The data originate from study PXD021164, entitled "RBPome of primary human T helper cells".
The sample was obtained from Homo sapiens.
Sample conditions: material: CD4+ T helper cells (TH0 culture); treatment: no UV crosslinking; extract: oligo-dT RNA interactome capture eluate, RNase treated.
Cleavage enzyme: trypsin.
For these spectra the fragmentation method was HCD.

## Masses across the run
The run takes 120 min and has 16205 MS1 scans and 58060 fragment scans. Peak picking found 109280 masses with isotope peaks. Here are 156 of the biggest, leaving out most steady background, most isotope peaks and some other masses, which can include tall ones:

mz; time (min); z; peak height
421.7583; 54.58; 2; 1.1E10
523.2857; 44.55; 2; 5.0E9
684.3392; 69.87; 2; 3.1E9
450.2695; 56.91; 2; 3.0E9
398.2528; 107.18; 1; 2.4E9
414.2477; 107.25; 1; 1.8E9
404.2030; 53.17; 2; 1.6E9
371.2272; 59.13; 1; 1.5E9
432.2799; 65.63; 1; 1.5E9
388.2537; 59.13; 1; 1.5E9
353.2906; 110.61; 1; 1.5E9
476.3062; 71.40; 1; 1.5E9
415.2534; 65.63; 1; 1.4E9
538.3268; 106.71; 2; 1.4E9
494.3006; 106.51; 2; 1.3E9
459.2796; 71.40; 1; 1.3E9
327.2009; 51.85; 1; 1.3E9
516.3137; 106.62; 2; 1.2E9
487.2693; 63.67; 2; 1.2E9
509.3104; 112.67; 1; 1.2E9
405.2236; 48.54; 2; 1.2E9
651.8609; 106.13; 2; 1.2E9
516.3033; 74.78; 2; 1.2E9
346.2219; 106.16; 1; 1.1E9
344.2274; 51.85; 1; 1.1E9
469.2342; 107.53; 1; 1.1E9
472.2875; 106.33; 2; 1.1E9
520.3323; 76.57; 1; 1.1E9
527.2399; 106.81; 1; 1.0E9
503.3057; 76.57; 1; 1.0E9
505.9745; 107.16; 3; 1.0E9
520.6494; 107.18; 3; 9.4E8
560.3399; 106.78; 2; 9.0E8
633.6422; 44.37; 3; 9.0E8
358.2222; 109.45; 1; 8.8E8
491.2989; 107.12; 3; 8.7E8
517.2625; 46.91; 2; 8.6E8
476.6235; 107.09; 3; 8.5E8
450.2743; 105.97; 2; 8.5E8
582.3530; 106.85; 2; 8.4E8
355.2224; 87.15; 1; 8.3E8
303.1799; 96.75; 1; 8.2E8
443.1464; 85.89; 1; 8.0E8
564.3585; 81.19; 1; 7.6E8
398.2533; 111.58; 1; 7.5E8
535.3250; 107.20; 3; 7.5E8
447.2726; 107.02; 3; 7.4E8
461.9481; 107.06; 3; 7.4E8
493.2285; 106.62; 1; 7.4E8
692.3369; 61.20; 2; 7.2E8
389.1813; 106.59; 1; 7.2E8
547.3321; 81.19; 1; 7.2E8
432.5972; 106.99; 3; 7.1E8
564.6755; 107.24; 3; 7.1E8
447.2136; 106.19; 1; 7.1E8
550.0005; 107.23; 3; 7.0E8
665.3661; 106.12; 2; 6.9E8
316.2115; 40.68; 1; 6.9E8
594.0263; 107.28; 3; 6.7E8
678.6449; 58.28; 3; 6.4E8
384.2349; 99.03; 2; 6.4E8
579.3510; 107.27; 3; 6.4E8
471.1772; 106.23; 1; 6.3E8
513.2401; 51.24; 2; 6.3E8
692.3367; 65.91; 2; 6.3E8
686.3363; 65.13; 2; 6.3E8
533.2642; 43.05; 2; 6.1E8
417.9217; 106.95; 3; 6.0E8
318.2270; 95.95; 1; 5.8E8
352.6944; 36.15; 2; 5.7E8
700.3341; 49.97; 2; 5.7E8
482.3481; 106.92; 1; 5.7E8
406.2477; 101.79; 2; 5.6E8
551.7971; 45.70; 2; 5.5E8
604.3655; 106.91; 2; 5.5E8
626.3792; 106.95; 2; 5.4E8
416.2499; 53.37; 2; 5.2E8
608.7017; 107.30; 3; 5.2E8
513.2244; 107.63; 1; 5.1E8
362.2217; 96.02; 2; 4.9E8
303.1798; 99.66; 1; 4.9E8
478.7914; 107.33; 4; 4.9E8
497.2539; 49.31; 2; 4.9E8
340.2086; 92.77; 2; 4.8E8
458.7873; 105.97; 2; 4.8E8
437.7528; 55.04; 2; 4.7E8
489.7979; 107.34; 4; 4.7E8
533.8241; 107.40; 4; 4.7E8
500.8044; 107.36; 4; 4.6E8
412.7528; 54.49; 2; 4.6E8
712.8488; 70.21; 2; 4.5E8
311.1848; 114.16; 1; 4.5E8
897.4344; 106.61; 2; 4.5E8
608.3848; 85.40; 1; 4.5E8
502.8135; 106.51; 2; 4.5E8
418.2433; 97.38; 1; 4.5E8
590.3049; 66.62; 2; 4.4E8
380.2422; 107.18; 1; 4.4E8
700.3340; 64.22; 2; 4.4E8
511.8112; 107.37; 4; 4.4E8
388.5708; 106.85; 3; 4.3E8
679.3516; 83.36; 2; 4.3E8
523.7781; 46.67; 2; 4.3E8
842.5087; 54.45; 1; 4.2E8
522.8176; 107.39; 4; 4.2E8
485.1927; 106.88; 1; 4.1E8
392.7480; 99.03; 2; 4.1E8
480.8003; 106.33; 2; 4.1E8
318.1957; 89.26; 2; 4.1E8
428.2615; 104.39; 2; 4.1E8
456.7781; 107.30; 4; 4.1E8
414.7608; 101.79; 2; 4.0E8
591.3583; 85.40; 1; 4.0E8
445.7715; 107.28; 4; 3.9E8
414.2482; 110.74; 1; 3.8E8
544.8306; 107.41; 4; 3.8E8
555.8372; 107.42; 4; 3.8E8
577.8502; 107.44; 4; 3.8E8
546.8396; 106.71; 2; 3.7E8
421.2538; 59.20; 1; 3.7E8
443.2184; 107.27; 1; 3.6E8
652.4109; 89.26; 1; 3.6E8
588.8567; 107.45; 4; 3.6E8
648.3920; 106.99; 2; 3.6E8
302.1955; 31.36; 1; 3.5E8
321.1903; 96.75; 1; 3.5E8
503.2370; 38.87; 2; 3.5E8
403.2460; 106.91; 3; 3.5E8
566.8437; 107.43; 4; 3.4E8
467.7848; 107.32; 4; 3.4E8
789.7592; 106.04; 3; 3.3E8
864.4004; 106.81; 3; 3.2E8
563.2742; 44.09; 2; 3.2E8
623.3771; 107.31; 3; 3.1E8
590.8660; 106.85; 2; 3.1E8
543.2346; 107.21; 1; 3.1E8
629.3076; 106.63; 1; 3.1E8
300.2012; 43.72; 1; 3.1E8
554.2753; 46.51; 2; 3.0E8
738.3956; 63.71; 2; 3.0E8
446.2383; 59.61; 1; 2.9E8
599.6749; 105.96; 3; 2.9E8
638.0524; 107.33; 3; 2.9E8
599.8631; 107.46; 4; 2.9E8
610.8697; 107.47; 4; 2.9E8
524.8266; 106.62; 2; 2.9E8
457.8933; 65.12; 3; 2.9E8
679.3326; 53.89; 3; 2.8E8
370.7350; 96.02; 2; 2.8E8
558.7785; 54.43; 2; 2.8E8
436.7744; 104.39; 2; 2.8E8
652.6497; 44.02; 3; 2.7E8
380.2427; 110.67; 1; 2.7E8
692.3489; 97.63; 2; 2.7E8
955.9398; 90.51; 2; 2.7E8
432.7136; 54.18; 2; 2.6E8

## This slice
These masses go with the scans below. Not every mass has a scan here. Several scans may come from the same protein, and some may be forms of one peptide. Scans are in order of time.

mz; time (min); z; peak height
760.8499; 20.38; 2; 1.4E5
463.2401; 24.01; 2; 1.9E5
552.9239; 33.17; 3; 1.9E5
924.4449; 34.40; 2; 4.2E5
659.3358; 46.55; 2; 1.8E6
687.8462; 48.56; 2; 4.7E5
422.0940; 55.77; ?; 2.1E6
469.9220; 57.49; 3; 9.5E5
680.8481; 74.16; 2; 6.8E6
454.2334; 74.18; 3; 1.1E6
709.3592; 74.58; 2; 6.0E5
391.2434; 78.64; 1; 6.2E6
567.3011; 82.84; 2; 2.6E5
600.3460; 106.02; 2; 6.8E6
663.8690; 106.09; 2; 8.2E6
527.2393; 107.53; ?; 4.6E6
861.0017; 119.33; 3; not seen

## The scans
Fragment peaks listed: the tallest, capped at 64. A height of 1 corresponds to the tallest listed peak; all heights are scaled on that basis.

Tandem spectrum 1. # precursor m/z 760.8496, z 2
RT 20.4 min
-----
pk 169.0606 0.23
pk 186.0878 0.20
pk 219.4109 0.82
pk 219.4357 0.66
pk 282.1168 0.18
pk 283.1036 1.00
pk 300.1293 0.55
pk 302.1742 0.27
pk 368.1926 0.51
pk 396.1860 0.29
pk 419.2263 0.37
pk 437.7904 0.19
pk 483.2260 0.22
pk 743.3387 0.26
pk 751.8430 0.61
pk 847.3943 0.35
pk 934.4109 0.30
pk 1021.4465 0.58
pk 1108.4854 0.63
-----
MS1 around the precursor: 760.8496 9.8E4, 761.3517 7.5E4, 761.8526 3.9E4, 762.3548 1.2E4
Assignments: y4 (419.2263); y8 (847.3943); y9 (934.4109); y10 (1021.4465); y11 (1108.4854); b2 (186.0878); b3 (300.1293); b2-NH3 (169.0606); b3-H2O (282.1168); b3-NH3 (283.1036); b4-NH3 (396.1860); b5-NH3 (483.2260); precursor-H2O^2 (751.8430)
Top candidate: QGNLSSSGNQEGSQK
Reliability: 0.99
From: Filaggrin-2 (FLG2, Q5D862), a common contaminant

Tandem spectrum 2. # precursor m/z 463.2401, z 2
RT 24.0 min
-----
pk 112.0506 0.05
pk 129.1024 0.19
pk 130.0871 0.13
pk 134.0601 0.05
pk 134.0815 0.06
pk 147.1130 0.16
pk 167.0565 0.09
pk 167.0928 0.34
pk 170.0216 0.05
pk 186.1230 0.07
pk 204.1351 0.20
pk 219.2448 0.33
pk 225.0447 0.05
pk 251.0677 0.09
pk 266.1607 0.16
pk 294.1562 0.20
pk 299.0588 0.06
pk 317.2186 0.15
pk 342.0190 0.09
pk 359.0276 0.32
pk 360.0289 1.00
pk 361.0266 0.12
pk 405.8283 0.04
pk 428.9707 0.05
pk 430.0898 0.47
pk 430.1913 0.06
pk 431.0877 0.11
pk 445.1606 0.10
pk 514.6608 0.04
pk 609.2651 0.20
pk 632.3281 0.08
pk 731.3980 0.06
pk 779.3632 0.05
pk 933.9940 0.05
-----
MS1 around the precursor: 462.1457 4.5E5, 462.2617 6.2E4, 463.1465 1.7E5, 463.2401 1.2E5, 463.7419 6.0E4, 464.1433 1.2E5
Assignments: y1 (147.1130); y2 (204.1351); y3 (317.2186); y6 (632.3281); y7 (731.3980); b2 (294.1562); b5 (609.2651); b7 (779.3632); y1-H2O (129.1024); y1-NH3 (130.0871); y2-H2O (186.1230); a1 (167.0928); a2 (266.1607)
Top candidate: H[Carbamidomethyl]VAEDLGK
Reliability: 0.65
Close rivals: [Carbamidomethyl]-HVAEDLGK (0.25)
Too few site-determining ions to place the modification firmly.
From: Trifunctional enzyme subunit alpha, mitochondrial (HADHA, P40939)

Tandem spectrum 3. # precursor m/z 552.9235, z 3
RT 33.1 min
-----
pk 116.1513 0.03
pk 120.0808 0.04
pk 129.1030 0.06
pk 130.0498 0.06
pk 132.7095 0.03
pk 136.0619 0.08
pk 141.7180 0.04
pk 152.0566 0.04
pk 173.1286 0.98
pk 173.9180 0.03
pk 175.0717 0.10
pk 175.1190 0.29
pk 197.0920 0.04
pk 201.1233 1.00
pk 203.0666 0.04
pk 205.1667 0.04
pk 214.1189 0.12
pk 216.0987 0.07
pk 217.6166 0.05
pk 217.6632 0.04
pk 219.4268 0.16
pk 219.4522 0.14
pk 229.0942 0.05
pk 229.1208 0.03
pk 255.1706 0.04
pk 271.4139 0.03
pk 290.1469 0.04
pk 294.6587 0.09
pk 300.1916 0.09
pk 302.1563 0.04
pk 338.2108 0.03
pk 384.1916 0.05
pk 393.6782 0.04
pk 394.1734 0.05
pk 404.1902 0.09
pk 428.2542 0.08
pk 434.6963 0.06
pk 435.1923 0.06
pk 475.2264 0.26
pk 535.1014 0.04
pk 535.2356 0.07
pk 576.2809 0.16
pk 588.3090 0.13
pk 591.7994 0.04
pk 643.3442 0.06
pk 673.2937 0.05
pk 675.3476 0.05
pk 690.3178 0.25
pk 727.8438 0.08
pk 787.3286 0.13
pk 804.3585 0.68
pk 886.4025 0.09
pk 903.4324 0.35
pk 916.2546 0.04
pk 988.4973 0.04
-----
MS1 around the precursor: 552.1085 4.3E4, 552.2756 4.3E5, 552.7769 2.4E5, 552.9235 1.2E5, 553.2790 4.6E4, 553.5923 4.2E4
Assignments: y1 (175.1190); y5 (588.3090); y5^2 (294.6587); y6 (675.3476); y9 (988.4973); y10^2 (591.7994); y13^2 (727.8438); b2 (203.0666); b10^2 (535.2356); a2 (175.0717)
Top candidate: DSSGQH[Carbamidomethyl]VDVSPTSQR
Reliability: 0.35
From: Aconitate hydratase, mitochondrial (ACO2, Q99798), if the peptide is right

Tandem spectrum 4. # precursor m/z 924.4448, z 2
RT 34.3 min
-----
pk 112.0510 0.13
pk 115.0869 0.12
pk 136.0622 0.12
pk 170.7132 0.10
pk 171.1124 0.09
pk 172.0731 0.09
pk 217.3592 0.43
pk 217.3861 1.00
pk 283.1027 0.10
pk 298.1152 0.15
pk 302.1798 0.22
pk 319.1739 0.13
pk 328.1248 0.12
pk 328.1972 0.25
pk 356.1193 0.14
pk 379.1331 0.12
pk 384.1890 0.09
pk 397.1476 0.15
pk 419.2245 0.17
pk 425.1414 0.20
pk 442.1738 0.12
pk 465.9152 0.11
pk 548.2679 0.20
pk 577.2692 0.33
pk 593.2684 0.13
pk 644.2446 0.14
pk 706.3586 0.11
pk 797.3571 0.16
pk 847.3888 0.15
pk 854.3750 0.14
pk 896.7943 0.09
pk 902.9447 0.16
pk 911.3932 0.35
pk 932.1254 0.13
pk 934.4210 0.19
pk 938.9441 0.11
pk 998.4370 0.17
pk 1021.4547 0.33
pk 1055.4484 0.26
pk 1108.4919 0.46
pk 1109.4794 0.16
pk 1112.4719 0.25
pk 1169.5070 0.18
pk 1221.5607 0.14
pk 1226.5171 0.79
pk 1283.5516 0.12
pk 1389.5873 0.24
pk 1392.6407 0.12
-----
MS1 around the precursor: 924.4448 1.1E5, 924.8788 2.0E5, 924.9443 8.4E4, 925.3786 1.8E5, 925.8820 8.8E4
Compared with scan 1, the neutral mass is about 327.19 Da heavier. The peaks in common include scan 1's y4, y8, y9, y10 and y11.
Assignments: y4 (419.2245); y5 (548.2679); y8 (847.3888); y9 (934.4210); y10 (1021.4547); y11 (1108.4919); y12 (1221.5607); b2 (171.1124)
Top candidate: LGRQGN[Deamidated]LSSSGNQEGSQK
Reliability: 0.60
Close rivals: LGRQ[Deamidated]GNLSSSGNQEGSQK (0.30)
From: Filaggrin-2 (FLG2, Q5D862), a common contaminant

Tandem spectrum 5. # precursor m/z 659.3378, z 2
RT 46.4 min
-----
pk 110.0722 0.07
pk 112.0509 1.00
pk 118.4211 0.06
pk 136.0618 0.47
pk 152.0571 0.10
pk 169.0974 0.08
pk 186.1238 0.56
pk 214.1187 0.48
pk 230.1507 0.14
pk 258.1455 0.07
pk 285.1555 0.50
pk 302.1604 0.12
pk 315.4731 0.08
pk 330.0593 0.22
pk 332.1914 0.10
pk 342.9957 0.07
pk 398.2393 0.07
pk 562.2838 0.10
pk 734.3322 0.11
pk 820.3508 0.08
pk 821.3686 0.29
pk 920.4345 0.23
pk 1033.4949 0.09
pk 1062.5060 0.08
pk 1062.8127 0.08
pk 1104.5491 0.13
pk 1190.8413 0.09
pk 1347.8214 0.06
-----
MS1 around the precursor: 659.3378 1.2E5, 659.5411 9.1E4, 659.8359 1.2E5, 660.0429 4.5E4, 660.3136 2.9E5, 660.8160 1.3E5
Assignments: y3 (332.1914); y5 (562.2838); y7 (734.3322); y8 (821.3686); y9 (920.4345); y11 (1104.5491); b2 (214.1187); b3 (285.1555); b4 (398.2393); a2 (186.1238)
Top candidate: NVALVSGDTENAK
Reliability: 0.99
From: Isoform 2 of Extracellular matrix protein 1 (ECM1, Q16610-2) (or a close relative)

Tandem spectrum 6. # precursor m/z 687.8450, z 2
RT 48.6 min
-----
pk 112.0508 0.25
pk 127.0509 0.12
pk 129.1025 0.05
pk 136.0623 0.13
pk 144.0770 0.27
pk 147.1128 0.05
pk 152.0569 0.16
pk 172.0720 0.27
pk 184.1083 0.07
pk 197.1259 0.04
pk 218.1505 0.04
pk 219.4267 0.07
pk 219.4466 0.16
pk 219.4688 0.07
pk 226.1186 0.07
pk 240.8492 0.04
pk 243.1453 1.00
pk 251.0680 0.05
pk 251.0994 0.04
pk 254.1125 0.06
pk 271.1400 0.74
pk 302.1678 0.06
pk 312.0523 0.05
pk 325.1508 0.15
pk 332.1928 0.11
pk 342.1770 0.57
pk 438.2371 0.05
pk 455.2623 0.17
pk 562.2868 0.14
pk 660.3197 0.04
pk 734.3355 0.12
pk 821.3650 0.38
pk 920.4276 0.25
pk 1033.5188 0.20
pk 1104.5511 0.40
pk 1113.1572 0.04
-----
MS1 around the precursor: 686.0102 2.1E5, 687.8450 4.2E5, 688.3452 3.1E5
Relative to scan 5, the neutral mass is about 57.01 Da heavier. Recurring here: that scan's y3, y5, y7, y8, y9 and y11. Shifted by that mass: scan 5's b2 to 271.1400, b3 to 342.1770, b4 to 455.2623.
Assignments: y1 (147.1128); y2 (218.1505); y3 (332.1928); y5 (562.2868); y7 (734.3355); y8 (821.3650); y9 (920.4276); y10 (1033.5188); y11 (1104.5511); b1 (172.0720); b2 (271.1400); b3 (342.1770); b4 (455.2623); y1-H2O (129.1025); b2-NH3 (254.1125); b3-NH3 (325.1508); b4-NH3 (438.2371); a1 (144.0770); a2 (243.1453)
Top candidate: [Carbamidomethyl]-NVALVSGDTENAK
Reliability: 0.65
From: Isoform 2 of Extracellular matrix protein 1 (ECM1, Q16610-2) (or a close relative), if the peptide is right

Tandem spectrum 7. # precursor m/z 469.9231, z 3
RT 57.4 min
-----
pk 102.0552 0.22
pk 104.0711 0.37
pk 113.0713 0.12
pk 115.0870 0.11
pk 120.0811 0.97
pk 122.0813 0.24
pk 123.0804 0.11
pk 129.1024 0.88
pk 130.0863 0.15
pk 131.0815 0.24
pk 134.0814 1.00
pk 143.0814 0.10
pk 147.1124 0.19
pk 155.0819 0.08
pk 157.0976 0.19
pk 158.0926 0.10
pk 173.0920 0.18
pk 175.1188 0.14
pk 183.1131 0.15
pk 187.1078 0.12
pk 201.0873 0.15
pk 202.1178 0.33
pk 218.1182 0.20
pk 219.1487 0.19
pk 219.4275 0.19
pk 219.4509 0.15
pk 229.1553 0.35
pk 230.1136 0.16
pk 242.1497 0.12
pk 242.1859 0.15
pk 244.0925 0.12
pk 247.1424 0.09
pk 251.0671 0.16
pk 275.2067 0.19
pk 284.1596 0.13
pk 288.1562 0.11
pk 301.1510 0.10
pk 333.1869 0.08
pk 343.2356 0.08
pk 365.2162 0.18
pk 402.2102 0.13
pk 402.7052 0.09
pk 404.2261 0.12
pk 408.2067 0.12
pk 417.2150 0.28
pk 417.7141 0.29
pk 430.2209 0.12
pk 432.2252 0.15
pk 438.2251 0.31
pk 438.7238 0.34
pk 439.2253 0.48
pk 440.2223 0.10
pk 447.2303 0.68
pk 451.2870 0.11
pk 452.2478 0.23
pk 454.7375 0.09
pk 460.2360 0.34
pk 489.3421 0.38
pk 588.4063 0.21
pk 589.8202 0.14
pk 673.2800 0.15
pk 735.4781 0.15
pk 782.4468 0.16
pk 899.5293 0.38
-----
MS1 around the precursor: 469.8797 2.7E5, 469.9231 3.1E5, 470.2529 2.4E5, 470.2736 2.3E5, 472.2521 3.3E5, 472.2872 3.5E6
Assignments: -
Top candidate: no reliable match

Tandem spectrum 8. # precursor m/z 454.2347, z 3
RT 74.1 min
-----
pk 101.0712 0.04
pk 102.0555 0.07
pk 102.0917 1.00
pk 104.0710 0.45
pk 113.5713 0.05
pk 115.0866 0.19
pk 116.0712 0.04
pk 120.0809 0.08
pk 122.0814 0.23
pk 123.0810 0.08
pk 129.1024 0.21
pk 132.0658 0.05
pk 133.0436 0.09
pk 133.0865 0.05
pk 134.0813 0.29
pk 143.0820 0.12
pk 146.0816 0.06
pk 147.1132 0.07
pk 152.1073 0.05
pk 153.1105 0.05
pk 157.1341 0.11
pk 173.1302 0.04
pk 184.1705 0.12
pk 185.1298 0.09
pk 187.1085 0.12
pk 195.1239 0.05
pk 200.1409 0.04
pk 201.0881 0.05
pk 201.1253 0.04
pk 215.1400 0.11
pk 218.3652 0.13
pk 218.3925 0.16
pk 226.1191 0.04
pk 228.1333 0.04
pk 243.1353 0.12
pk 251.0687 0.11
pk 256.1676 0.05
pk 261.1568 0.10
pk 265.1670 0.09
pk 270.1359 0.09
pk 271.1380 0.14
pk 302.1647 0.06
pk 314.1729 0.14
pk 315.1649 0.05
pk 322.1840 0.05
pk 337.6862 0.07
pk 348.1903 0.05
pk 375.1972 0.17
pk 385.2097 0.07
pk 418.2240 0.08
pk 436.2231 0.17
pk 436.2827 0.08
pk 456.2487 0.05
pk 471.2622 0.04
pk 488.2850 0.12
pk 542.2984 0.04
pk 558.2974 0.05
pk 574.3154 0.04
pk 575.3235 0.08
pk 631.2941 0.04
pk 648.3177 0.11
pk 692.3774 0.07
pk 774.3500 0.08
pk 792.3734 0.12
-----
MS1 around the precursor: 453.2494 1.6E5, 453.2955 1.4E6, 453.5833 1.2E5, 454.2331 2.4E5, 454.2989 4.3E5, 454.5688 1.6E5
Assignments: y1 (147.1132); y2 (261.1568); y3 (375.1972); y4 (488.2850); y5 (648.3177); y7 (792.3734); b2 (143.0820); b3 (256.1676); b4 (385.2097); b5 (456.2487); y1-H2O (129.1024); y4-NH3 (471.2622); y5-NH3 (631.2941); y7-H2O (774.3500); a2 (115.0866); Imm-E (102.0555); Imm-C(cam) (133.0436)
Top candidate: AALEALGSC[Carbamidomethyl]LNNK
Reliability: 0.99
From: Serine hydroxymethyltransferase, mitochondrial (SHMT2, P34897)

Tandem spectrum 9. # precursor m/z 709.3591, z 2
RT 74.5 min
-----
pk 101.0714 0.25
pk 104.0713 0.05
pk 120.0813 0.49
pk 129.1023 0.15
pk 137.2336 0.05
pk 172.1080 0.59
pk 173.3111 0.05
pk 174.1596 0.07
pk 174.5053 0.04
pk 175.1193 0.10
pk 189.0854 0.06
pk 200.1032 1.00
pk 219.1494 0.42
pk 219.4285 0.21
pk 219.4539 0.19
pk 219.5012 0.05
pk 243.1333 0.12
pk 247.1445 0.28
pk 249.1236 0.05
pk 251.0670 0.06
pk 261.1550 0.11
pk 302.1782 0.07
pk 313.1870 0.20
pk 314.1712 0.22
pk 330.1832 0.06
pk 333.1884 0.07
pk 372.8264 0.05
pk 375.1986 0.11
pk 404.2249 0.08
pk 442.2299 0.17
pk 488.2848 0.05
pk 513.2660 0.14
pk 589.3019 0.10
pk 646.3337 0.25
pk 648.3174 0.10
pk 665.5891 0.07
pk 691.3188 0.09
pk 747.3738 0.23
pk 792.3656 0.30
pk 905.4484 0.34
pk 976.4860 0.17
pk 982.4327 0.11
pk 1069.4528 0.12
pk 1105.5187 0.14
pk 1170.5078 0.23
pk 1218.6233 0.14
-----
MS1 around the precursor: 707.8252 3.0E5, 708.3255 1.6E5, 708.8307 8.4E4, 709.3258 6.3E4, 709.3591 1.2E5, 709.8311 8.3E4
Compared with scan 8, this peptide measures about 57.02 Da heavier. Shared peaks include scan 8's y2, y3, y4, y5 and y7. Moved by the same mass: that scan's b2 to 200.1032, b3 to 313.1870, b4 to 442.2299, b5 to 513.2660.
Assignments: y2 (261.1550); y3 (375.1986); y4 (488.2848); y5 (648.3174); y7 (792.3656); y8 (905.4484); y9 (976.4860); y10 (1105.5187); y11 (1218.6233); b2 (200.1032); b3 (313.1870); b4 (442.2299); b5 (513.2660); y1-H2O (129.1023); a1 (101.0714); a2 (172.1080); LE internal (243.1333); ALE internal (314.1712)
Top candidate: [Carbamidomethyl]-AALEALGSC[Carbamidomethyl]LNNK
Reliability: 0.70
From: Serine hydroxymethyltransferase, mitochondrial (SHMT2, P34897), if the peptide is right

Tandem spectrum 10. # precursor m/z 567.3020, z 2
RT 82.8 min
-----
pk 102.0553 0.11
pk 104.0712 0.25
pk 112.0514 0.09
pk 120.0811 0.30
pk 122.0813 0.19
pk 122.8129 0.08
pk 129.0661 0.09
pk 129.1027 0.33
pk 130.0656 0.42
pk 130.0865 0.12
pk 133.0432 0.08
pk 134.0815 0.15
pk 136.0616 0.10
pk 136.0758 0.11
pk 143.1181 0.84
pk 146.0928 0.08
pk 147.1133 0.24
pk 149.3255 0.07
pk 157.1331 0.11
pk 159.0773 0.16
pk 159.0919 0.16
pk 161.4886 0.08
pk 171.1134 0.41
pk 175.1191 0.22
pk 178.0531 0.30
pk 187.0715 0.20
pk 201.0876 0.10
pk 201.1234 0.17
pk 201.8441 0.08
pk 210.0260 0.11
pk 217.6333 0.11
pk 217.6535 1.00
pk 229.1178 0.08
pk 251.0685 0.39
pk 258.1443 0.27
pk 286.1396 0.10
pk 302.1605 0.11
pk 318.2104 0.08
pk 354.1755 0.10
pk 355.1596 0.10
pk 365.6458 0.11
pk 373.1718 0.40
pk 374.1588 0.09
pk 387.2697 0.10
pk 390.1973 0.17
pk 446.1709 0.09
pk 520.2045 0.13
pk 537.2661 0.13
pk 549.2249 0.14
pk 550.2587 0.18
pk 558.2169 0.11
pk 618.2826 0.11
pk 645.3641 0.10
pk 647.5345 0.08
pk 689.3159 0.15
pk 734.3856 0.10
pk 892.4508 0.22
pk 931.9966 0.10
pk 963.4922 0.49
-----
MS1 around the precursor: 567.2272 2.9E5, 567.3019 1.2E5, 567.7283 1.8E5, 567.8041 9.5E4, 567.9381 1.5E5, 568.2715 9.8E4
Assignments: y1 (175.1191); y3 (387.2697); y5 (645.3641); y7 (892.4508); y8 (963.4922); b2 (171.1134); b6 (618.2826); a2 (143.1181); Imm-E (102.0553); Imm-W (159.0919)
Top candidate: AVAGW[Trp->Kynurenin]EEVLR
Reliability: 0.85
From: ATP-dependent RNA helicase DHX30 (DHX30, Q7L2E3)

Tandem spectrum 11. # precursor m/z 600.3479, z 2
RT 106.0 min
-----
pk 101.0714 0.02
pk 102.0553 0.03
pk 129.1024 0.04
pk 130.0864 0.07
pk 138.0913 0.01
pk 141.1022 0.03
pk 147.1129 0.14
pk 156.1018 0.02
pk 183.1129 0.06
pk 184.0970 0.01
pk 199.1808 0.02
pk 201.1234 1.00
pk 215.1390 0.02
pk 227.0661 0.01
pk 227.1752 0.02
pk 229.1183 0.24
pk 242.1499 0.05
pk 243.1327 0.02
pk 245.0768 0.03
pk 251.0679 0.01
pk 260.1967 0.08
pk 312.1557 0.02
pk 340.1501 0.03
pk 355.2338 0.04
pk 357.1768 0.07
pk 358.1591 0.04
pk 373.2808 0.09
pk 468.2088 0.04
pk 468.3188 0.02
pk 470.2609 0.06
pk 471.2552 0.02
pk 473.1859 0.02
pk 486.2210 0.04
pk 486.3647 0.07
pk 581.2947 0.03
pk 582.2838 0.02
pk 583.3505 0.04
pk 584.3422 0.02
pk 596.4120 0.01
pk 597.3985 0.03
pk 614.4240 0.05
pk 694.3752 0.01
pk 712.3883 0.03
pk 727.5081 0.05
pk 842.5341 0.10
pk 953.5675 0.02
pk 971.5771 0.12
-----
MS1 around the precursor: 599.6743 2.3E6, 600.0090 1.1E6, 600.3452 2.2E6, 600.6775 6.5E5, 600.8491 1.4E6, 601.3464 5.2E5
Assignments: y1 (147.1129); y2 (260.1967); y3 (373.2808); y4 (486.3647); y5 (614.4240); y6 (727.5081); y7 (842.5341); y8 (971.5771); b2 (229.1183); b3 (358.1591); b4 (473.1859); y1-H2O (129.1024); y1-NH3 (130.0864); y5-NH3 (597.3985); y8-H2O (953.5675); b3-H2O (340.1501); a2 (201.1234); IL-CO internal (199.1808); LE-CO internal (215.1390); ED-H2O internal (227.0661); IL internal (227.1752); LQ internal (242.1499); LE internal (243.1327); ED internal (245.0768); LQI internal (355.2338); DLQ internal (357.1768); LQIL internal (468.3188); DLQI internal (470.2609); EDLQ internal (486.2210); Imm-Q (101.0714); Imm-E (102.0553)
Top candidate: DLEDLQILIK
Reliability: 0.99
From: Aconitate hydratase, mitochondrial (ACO2, Q99798)

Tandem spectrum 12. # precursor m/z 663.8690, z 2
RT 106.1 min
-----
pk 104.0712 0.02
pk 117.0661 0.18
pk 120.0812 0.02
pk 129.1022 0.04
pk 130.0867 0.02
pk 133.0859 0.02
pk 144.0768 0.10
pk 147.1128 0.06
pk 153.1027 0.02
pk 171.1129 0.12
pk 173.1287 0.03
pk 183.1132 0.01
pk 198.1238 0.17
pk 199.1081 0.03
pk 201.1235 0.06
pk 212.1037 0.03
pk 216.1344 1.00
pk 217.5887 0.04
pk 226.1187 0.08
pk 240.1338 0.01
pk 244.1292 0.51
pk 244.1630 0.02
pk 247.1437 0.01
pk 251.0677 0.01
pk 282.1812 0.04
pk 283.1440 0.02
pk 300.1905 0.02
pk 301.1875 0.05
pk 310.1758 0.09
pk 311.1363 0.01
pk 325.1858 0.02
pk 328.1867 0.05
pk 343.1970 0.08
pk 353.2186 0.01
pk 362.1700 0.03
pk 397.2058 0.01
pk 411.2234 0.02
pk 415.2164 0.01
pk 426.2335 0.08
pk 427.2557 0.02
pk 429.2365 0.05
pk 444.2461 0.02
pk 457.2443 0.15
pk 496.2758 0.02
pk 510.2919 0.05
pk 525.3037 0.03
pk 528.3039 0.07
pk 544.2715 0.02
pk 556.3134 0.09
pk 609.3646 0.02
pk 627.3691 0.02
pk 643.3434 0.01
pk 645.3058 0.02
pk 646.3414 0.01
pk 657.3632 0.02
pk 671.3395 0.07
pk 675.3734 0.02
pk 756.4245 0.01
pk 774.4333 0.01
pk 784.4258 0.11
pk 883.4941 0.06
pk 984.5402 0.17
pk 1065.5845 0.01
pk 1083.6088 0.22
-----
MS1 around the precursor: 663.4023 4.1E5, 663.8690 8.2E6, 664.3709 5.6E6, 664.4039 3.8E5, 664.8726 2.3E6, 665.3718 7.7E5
Assignments: y1 (147.1128); y2 (310.1758); y3 (457.2443); y4 (556.3134); y5 (671.3395); y6 (784.4258); y7 (883.4941); y8 (984.5402); y9 (1083.6088); b2 (244.1292); b3 (343.1970); b4 (444.2461); y1-H2O (129.1022); y1-NH3 (130.0867); b2-H2O (226.1187); b3-H2O (325.1858); b4-H2O (426.2335); b5-H2O (525.3037); a1 (117.0661); a2 (216.1344); VT-CO internal (173.1287); VT-H2O internal (183.1132); VT internal (201.1235); VF internal (247.1437); VVT-H2O internal (282.1812); FY-CO internal (283.1440); VVT internal (300.1905); FY internal (311.1363); VID internal (328.1867); DVF internal (362.1700); VIDV internal (427.2557); TVID internal (429.2365); Imm-F (120.0812)
Top candidate: [Carbamidomethyl]-SVVTVIDVFYK
Reliability: 0.60
From: Filaggrin-2 (FLG2, Q5D862), a common contaminant, if the peptide is right

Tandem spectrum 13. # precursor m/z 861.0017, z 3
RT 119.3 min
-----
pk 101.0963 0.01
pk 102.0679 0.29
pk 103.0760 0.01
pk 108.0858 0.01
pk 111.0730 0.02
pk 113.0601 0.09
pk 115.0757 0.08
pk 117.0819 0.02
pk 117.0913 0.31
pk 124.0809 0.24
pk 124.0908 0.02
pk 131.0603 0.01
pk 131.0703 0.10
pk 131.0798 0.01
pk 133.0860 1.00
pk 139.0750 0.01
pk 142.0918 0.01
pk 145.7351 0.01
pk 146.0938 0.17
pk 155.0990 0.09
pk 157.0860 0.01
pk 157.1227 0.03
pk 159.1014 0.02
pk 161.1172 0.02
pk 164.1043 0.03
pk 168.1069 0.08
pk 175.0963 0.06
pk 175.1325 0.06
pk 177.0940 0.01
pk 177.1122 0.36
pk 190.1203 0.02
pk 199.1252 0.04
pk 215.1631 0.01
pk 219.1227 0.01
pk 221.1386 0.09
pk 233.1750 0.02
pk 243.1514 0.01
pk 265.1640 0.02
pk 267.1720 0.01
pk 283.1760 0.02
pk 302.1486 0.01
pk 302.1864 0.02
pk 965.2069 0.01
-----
Assignments: -
Top candidate: not identified

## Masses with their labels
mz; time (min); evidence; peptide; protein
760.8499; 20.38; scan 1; QGNLSSSGNQEGSQK; FLG2, a contaminant
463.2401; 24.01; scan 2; H[Carbamidomethyl]VAEDLGK (site uncertain); HADHA
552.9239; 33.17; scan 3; DSSGQH[Carbamidomethyl]VDVSPTSQR (only a guess); ACO2, if the peptide is right
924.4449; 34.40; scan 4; LGRQGN[Deamidated]LSSSGNQEGSQK (uncertain); FLG2, a contaminant
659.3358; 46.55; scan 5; NVALVSGDTENAK; ECM1 (or a close relative)
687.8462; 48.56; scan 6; [Carbamidomethyl]-NVALVSGDTENAK (uncertain); ECM1 (or a close relative), if the peptide is right
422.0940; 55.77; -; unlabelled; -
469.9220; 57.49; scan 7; unlabelled; -
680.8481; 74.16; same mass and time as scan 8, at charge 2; AALEALGSC[Carbamidomethyl]LNNK; SHMT2
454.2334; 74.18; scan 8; AALEALGSC[Carbamidomethyl]LNNK; SHMT2
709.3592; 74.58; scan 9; [Carbamidomethyl]-AALEALGSC[Carbamidomethyl]LNNK (uncertain); SHMT2, if the peptide is right
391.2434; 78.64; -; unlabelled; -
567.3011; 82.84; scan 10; AVAGW[Trp->Kynurenin]EEVLR; DHX30
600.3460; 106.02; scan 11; DLEDLQILIK; ACO2
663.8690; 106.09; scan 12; [Carbamidomethyl]-SVVTVIDVFYK (uncertain); FLG2, a contaminant, if the peptide is right
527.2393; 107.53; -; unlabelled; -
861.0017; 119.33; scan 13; unlabelled; -

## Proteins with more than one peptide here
- Scans 1 and 4: 2 peptides of Filaggrin-2 (FLG2, Q5D862), a common contaminant. These scans cover residues 162-179 of its 2391 residues. Scan 12 may belong here too.